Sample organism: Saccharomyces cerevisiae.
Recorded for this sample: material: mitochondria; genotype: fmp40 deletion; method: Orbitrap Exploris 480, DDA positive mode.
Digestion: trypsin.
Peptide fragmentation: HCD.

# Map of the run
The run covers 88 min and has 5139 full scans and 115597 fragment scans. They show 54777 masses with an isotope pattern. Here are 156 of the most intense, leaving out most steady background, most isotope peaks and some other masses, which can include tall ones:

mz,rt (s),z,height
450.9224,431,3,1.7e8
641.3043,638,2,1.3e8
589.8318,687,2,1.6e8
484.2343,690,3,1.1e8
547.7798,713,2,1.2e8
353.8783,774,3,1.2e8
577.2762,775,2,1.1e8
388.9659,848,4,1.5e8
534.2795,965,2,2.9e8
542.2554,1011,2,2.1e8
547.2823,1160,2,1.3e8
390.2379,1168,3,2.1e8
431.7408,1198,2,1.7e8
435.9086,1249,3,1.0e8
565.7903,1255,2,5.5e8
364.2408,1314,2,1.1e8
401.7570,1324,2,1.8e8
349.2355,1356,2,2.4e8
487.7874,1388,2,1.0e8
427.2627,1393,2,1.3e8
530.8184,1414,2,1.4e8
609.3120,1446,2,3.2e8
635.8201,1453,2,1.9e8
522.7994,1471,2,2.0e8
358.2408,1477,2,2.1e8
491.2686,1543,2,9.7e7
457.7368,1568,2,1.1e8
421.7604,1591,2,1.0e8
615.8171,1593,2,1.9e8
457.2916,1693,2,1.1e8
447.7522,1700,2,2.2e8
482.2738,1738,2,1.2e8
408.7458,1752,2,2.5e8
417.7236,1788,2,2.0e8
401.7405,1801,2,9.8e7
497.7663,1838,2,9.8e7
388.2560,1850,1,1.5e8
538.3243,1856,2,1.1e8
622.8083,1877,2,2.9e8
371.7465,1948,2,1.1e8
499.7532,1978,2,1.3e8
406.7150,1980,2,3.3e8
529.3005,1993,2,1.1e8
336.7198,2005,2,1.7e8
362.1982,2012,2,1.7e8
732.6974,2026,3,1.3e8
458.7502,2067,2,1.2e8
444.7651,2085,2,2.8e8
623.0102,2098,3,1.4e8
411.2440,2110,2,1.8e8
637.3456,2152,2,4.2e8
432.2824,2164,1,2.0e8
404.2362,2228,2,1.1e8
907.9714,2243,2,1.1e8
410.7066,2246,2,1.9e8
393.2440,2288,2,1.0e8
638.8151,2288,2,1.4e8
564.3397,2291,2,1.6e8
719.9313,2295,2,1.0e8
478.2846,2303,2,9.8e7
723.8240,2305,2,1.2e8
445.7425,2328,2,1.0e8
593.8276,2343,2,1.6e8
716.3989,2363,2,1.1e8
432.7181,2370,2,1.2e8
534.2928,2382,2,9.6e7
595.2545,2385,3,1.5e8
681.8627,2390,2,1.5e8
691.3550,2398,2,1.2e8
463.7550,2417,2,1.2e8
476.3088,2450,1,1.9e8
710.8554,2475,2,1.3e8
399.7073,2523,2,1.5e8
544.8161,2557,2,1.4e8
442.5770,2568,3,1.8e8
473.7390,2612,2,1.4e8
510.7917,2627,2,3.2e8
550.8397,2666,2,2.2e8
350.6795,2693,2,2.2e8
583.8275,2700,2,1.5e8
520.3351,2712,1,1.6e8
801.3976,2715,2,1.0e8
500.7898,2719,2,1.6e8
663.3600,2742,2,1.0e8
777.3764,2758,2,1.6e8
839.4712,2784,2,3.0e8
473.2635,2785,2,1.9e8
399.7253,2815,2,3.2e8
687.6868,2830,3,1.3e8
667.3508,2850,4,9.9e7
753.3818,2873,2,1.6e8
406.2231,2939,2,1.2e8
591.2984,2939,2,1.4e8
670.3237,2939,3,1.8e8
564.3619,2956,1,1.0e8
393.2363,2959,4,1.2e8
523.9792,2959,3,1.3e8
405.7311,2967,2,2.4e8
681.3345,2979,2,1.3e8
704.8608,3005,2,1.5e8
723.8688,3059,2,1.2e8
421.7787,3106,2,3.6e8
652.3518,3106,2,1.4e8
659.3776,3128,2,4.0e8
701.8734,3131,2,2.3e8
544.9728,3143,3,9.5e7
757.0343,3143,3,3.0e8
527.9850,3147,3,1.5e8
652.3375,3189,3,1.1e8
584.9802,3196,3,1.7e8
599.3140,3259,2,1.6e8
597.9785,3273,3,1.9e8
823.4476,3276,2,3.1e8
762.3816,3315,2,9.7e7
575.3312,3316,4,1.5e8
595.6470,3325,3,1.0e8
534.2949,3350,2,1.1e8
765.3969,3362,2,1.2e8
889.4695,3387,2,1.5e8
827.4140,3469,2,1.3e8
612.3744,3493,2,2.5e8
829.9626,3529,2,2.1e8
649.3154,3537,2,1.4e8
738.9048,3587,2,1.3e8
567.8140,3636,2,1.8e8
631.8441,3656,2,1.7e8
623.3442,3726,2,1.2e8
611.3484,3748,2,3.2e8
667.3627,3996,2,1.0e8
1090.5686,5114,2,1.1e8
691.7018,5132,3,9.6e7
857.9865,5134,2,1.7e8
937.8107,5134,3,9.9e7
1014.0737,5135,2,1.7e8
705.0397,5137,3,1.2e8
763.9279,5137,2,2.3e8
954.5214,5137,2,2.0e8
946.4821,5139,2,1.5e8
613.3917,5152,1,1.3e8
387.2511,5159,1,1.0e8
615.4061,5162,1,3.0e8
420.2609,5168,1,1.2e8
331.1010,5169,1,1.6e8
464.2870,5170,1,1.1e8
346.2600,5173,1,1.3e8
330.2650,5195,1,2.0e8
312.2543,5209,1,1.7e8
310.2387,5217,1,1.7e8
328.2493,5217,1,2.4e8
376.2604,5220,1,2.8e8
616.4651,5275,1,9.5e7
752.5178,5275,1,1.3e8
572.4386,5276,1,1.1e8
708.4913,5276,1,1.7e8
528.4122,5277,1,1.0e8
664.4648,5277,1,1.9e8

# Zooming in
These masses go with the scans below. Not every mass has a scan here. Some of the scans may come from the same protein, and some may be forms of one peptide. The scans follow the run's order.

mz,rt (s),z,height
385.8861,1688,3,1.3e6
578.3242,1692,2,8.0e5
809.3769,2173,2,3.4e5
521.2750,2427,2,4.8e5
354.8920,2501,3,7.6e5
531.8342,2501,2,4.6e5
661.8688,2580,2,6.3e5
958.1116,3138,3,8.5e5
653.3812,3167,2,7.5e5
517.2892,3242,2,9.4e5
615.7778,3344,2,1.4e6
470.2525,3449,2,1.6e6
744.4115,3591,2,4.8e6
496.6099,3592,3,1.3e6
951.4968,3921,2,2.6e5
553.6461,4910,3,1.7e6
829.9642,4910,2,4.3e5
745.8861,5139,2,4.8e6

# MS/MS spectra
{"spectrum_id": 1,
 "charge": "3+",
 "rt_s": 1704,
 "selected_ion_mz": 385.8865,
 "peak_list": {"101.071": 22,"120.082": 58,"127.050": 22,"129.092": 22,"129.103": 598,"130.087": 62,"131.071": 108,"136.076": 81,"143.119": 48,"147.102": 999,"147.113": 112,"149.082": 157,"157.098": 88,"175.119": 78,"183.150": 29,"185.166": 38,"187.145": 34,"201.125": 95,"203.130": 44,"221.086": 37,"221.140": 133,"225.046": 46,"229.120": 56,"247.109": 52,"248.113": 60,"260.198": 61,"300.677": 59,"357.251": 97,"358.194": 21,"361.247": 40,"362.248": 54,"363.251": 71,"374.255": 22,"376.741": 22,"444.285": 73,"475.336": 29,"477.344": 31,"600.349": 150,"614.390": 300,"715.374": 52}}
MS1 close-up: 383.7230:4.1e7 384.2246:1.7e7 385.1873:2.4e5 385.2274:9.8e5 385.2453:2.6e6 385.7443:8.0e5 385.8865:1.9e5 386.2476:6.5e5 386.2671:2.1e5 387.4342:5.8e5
Rank 1: LDLVDPEKAR - 0.90
Source protein: Dynamin-like GTPase MGM1, mitochondrial (MGM1, P32266)
Labelled peaks: [(175.119, "y1"), (201.125, "a2"), (229.120, "b2"), (300.677, "y5 2+"), (358.194, "y6 2+"), (374.255, "y3"), (600.349, "y5"), (715.374, "y6")]

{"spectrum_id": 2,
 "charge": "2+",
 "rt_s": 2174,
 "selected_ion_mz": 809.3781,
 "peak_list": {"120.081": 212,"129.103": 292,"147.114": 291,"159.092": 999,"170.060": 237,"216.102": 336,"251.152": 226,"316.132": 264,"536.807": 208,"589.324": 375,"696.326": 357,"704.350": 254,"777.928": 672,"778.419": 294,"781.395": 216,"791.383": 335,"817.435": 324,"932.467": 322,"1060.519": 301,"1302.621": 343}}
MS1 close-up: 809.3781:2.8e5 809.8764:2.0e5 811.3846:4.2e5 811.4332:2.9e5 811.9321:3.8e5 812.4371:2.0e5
Rank 1: WENQQDLDAEELK - 0.99
Source protein: tRNA pseudouridine(31) synthase (PUS6, P53294)
Labelled peaks: [(129.103, "y1-H2O"), (147.114, "y1"), (159.092, "immonium W"), (316.132, "b2"), (589.324, "y5"), (704.350, "y6"), (817.435, "y7"), (932.467, "y8"), (1060.519, "y9"), (1302.621, "y11")]

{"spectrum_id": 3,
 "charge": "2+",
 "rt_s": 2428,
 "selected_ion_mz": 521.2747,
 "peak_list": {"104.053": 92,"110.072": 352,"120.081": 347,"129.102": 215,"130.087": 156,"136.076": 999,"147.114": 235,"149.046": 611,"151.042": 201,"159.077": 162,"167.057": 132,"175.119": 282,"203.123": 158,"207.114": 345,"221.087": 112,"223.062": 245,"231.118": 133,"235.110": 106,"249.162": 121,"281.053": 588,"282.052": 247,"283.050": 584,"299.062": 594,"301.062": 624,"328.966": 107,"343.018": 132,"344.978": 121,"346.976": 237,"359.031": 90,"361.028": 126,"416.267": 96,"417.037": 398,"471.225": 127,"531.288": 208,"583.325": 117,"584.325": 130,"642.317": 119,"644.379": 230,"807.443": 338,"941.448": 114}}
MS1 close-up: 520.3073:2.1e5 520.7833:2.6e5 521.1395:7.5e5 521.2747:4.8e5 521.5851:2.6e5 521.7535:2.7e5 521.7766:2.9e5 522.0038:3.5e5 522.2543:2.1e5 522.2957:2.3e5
Rank 1: AYYLDQIR - 0.99
Source protein: tRNA pseudouridine(31) synthase (PUS6, P53294)
Labelled peaks: [(136.076, "immonium Y"), (175.119, "y1"), (207.114, "a2"), (235.110, "b2"), (416.267, "y3"), (531.288, "y4"), (644.379, "y5"), (807.443, "y6")]

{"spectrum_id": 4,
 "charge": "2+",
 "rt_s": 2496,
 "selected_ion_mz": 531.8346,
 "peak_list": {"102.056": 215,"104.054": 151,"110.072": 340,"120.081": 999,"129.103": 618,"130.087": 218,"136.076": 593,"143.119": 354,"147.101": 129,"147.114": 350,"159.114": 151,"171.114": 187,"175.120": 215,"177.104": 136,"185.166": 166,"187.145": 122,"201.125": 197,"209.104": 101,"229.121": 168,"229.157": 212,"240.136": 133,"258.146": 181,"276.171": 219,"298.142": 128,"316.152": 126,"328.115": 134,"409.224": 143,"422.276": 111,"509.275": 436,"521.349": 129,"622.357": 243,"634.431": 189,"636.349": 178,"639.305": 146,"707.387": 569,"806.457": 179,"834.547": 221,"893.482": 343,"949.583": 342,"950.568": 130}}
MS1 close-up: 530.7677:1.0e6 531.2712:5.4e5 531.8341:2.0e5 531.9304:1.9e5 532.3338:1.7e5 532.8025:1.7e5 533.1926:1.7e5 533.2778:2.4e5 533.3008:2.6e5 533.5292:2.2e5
Rank 1: IDSILVFKK - 0.99
Source protein: Dynamin-like GTPase MGM1, mitochondrial (MGM1, P32266)
Labelled peaks: [(120.081, "immonium F"), (129.103, "y1-H2O"), (130.087, "y1-NH3"), (147.114, "y1"), (201.125, "a2"), (229.121, "b2"), (298.142, "b3-H2O"), (316.152, "b3"), (422.276, "y3"), (521.349, "y4"), (634.431, "y5"), (834.547, "y7"), (949.583, "y8")]
Probable co-eluting peptide: GLSVANIYAR (2+, m/z 532.30): b2 171.114, y1 175.120, b3 258.146, y3 409.224, y5 636.349, y6 707.387, y7 806.457

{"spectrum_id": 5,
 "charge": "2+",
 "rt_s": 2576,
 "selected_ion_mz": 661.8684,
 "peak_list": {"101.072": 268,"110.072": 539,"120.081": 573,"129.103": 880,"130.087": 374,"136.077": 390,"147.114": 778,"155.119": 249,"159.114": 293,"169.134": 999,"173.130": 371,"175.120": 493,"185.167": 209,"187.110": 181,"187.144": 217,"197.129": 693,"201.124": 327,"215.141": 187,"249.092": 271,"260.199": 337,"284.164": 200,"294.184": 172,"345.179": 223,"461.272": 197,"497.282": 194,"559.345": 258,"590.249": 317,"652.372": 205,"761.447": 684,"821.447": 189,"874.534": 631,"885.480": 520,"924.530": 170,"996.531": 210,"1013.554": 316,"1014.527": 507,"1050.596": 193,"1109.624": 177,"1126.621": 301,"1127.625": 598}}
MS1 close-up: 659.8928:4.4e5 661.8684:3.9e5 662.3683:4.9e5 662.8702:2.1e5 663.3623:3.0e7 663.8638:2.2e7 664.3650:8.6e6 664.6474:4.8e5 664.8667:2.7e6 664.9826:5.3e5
Rank 1: LSTM[Oxidation]LTTN[Deamidated]AILK - 0.90
Source protein: Dynamin-like GTPase MGM1, mitochondrial (MGM1, P32266)
Labelled peaks: [(129.103, "y1-H2O"), (130.087, "y1-NH3"), (147.114, "y1"), (173.130, "a2"), (201.124, "b2"), (260.199, "y2"), (284.164, "b3-H2O"), (559.345, "y5"), (761.447, "y7"), (874.534, "y8")]

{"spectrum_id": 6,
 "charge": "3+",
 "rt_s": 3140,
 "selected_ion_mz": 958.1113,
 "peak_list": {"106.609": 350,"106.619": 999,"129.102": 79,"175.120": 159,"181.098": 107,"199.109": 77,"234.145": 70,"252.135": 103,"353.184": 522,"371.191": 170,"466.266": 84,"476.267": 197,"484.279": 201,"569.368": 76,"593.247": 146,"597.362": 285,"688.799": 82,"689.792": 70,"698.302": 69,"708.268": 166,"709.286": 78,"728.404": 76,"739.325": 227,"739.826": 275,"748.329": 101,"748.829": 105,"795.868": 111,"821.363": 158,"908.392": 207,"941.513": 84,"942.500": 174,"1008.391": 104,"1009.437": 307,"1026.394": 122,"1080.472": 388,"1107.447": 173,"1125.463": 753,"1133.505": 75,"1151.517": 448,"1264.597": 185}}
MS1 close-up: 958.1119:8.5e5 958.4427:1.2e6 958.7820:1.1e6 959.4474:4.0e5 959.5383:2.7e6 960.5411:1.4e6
Rank 1: SQDGGHGNDGTVPTATLIAATSLDDDESK - 0.90
Source protein: Dynamin-like GTPase MGM1, mitochondrial (MGM1, P32266)
Labelled peaks: [(129.102, "y1-H2O"), (181.098, "internal-PT-H2O"), (199.109, "internal-PT"), (234.145, "y2"), (484.279, "internal-PTATL"), (593.247, "y5"), (597.362, "internal-PTATLI"), (688.799, "b15-H2O 2+"), (708.268, "y6"), (739.325, "b16-H2O 2+"), (739.826, "b16-NH3 2+"), (748.329, "b16 2+"), (748.829, "b16 2+ 13C"), (795.868, "b17-H2O 2+"), (821.363, "y7"), (908.392, "y8"), (1008.391, "b11-H2O"), (1009.437, "y9"), (1026.394, "b11"), (1080.472, "y10"), (1107.447, "b12-H2O"), (1125.463, "b12"), (1133.505, "y11-H2O"), (1151.517, "y11"), (1264.597, "y12")]

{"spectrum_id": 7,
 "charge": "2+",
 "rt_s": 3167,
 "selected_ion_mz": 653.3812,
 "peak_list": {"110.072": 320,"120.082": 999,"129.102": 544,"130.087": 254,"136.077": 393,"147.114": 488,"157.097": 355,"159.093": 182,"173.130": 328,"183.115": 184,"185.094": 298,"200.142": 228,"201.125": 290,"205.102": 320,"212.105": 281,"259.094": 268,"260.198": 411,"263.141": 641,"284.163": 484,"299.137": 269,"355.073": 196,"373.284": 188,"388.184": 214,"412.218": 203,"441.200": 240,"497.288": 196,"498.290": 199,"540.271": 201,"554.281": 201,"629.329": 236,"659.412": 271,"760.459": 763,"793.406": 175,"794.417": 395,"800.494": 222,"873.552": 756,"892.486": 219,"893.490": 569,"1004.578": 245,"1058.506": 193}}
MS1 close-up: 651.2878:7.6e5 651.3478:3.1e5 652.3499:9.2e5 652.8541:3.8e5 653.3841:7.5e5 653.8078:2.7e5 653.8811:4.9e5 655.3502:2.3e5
Relative to scan 5, the neutral mass is about 16.97 Da lighter. Recurring here: scan 5's b2, y1 and y2.
Rank 1: LSTMLTTNAILK - 0.99
Source protein: Dynamin-like GTPase MGM1, mitochondrial (MGM1, P32266)
Labelled peaks: [(129.102, "y1-H2O"), (130.087, "y1-NH3"), (147.114, "y1"), (173.130, "a2"), (183.115, "b2-H2O"), (201.125, "b2"), (260.198, "y2"), (284.163, "b3-H2O"), (373.284, "y3"), (388.184, "internal-TTNA"), (659.412, "y6"), (760.459, "y7"), (873.552, "y8"), (1004.578, "y9")]

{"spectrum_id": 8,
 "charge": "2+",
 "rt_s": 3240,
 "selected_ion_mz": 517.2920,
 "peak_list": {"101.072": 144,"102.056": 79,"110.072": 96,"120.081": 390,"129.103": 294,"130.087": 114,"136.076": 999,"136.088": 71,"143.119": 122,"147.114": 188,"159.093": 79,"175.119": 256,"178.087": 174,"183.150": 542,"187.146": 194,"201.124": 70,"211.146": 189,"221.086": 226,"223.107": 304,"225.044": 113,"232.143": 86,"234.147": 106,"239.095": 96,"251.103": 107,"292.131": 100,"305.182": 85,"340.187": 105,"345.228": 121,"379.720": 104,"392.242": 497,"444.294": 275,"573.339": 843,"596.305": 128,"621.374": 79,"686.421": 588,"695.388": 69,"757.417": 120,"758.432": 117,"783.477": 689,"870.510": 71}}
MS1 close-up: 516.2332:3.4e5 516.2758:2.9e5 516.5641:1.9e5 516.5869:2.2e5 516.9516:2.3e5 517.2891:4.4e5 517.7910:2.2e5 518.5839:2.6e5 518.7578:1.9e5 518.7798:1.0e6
Rank 1: YSPLEVLGR - 0.99
Source protein: N-acyl-phosphatidylethanolamine-hydrolyzing phospholipase D, mitochondrial (FMP30, Q02883)
Labelled peaks: [(102.056, "immonium E"), (136.076, "immonium Y"), (175.119, "y1"), (183.150, "internal-PL-CO"), (211.146, "internal-PL"), (223.107, "a2"), (232.143, "y2"), (251.103, "b2"), (340.187, "internal-PLE"), (345.228, "y3"), (392.242, "y7 2+"), (444.294, "y4"), (573.339, "y5"), (686.421, "y6"), (783.477, "y7"), (870.510, "y8")]

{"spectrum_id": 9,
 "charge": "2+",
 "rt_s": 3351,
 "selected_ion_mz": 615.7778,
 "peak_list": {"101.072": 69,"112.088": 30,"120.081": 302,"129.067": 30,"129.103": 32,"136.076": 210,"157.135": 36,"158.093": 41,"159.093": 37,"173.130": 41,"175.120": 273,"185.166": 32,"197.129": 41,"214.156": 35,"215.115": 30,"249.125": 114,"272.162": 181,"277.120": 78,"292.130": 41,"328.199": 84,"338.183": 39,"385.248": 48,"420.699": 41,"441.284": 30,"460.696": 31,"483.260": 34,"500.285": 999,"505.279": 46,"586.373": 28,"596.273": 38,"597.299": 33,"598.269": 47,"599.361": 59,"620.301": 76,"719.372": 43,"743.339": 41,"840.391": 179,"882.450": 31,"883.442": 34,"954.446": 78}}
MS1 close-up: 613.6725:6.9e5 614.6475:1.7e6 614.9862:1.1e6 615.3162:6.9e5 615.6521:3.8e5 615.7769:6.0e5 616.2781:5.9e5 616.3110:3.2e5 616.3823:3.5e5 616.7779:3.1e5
Rank 1: FENPFEEYR - 0.99
Source protein: N-acyl-phosphatidylethanolamine-hydrolyzing phospholipase D, mitochondrial (FMP30, Q02883)
Labelled peaks: [(112.088, "immonium R-NH3"), (120.081, "immonium F"), (136.076, "immonium Y"), (158.093, "y1-NH3"), (175.120, "y1"), (249.125, "a2"), (277.120, "b2"), (338.183, "y2"), (420.699, "y6 2+"), (596.273, "y4"), (743.339, "y5"), (840.391, "y6")]

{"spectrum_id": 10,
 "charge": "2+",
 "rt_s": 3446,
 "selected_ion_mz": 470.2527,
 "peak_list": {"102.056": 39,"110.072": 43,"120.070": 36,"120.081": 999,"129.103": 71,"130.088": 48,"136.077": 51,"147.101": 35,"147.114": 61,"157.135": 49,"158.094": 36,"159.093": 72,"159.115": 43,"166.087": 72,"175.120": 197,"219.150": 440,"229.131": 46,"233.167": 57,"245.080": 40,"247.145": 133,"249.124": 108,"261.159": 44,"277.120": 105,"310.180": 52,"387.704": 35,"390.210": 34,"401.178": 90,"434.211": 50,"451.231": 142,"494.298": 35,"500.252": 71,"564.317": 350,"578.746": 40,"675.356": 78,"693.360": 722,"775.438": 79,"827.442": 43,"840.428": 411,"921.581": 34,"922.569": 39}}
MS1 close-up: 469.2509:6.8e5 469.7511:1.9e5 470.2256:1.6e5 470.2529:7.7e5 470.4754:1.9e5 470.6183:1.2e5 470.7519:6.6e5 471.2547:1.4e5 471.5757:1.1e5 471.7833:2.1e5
Rank 1: VFELFER - 0.99
Source protein: N-acyl-phosphatidylethanolamine-hydrolyzing phospholipase D, mitochondrial (FMP30, Q02883)
Labelled peaks: [(102.056, "immonium E"), (120.081, "immonium F"), (158.094, "y1-NH3"), (175.120, "y1"), (219.150, "a2"), (233.167, "internal-LF-CO"), (247.145, "b2"), (249.124, "internal-FE-CO"), (261.159, "internal-LF"), (277.120, "internal-FE"), (451.231, "y3"), (564.317, "y4"), (693.360, "y5"), (840.428, "y6")]

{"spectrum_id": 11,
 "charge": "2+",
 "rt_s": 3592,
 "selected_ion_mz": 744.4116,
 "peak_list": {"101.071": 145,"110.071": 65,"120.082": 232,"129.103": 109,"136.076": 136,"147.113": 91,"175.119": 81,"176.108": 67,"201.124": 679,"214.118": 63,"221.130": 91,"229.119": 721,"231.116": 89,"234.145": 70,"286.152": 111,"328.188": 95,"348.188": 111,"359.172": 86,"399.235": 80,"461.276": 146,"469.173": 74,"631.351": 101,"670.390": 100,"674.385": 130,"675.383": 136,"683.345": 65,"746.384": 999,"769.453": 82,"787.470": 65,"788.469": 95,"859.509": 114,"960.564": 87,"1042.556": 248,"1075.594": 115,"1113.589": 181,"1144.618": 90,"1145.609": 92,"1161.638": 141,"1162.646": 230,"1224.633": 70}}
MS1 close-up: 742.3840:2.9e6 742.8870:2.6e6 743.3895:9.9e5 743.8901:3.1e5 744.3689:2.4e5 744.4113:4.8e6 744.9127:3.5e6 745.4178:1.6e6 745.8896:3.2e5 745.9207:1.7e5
Rank 1: DLVSNTAINVLNSK - 0.99
Source protein: Dynamin-like GTPase MGM1, mitochondrial (MGM1, P32266)
Labelled peaks: [(129.103, "y1-H2O"), (147.113, "y1"), (201.124, "a2"), (229.119, "b2"), (234.145, "y2"), (328.188, "b3"), (348.188, "y3"), (461.276, "y4"), (674.385, "y6"), (683.345, "b7-H2O"), (769.453, "y7-H2O"), (787.470, "y7")]

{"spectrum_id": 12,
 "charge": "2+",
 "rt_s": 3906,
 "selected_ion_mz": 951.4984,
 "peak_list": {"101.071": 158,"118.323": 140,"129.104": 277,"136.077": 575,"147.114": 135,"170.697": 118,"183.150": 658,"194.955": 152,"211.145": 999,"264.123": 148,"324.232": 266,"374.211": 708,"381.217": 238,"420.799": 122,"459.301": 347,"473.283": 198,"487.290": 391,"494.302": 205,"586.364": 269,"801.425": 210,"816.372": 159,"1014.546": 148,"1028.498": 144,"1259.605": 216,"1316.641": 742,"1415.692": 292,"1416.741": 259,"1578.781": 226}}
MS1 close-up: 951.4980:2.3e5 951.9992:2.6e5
Rank 1: LPIYVGGGMAAAGSYIAYK - 0.99
Source protein: Dynamin-like GTPase MGM1, mitochondrial (MGM1, P32266)
Labelled peaks: [(129.104, "y1-H2O"), (136.077, "immonium Y"), (147.114, "y1"), (183.150, "a2"), (211.145, "b2"), (324.232, "b3"), (374.211, "internal-PIY"), (381.217, "y3"), (459.301, "a4"), (473.283, "internal-PIYV"), (487.290, "b4"), (494.302, "y4"), (586.364, "b5"), (801.425, "y7"), (1014.546, "y10"), (1259.605, "y13"), (1316.641, "y14"), (1415.692, "y15"), (1578.781, "y16")]

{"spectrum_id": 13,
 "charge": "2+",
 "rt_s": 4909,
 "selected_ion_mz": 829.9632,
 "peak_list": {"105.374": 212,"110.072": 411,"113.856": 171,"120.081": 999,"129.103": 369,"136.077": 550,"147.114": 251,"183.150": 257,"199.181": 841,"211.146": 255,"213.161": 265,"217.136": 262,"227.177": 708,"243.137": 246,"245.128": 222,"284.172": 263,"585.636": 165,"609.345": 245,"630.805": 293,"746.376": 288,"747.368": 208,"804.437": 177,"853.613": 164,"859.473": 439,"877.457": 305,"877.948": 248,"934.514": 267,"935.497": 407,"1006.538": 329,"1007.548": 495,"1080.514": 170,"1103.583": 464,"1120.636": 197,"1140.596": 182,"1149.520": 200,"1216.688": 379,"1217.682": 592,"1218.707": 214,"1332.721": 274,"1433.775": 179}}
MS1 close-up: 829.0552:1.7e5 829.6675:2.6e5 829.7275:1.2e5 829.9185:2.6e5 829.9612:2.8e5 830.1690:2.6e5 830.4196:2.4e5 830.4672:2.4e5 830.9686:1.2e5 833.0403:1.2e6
Rank 1: ILTDPLFSDFLIHK - 0.90
Source protein: N-acyl-phosphatidylethanolamine-hydrolyzing phospholipase D, mitochondrial (FMP30, Q02883)
Labelled peaks: [(110.072, "immonium H"), (120.081, "immonium F"), (129.103, "y1-H2O"), (147.114, "y1"), (199.181, "a2"), (227.177, "b2"), (284.172, "y2"), (859.473, "y7"), (1006.538, "y8"), (1216.688, "y10")]

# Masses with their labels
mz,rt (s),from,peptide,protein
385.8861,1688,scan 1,LDLVDPEKAR,MGM1
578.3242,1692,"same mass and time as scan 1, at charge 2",LDLVDPEKAR,MGM1
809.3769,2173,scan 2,WENQQDLDAEELK,PUS6
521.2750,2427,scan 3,AYYLDQIR,PUS6
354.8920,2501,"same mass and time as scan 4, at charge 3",IDSILVFKK,MGM1
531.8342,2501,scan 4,IDSILVFKK,MGM1
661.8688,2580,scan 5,LSTM[Oxidation]LTTN[Deamidated]AILK,MGM1
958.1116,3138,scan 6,SQDGGHGNDGTVPTATLIAATSLDDDESK,MGM1
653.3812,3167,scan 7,LSTMLTTNAILK,MGM1
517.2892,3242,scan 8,YSPLEVLGR,FMP30
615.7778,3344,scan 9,FENPFEEYR,FMP30
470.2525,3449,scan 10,VFELFER,FMP30
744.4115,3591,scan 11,DLVSNTAINVLNSK,MGM1
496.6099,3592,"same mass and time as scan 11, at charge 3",DLVSNTAINVLNSK,MGM1
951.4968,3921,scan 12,LPIYVGGGMAAAGSYIAYK,MGM1
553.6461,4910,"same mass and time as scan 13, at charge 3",ILTDPLFSDFLIHK,FMP30
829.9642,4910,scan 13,ILTDPLFSDFLIHK,FMP30
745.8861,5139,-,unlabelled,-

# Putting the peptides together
- Scans 1, 4, 5, 6, 7, 11 and 12: 6 peptides of Dynamin-like GTPase MGM1, mitochondrial (MGM1, P32266). These scans cover residues 73-91, 126-154, 387-396, 622-633, 652-665 and 864-872 of its 881 residues.
- Scans 2 and 3: 2 peptides of tRNA pseudouridine(31) synthase (PUS6, P53294). These scans cover residues 52-59 and 324-336 of its 404 residues.
- Scans 8, 9, 10 and 13: 4 peptides of N-acyl-phosphatidylethanolamine-hydrolyzing phospholipase D, mitochondrial (FMP30, Q02883). These scans cover residues 107-124, 136-142 and 225-238 of its 468 residues.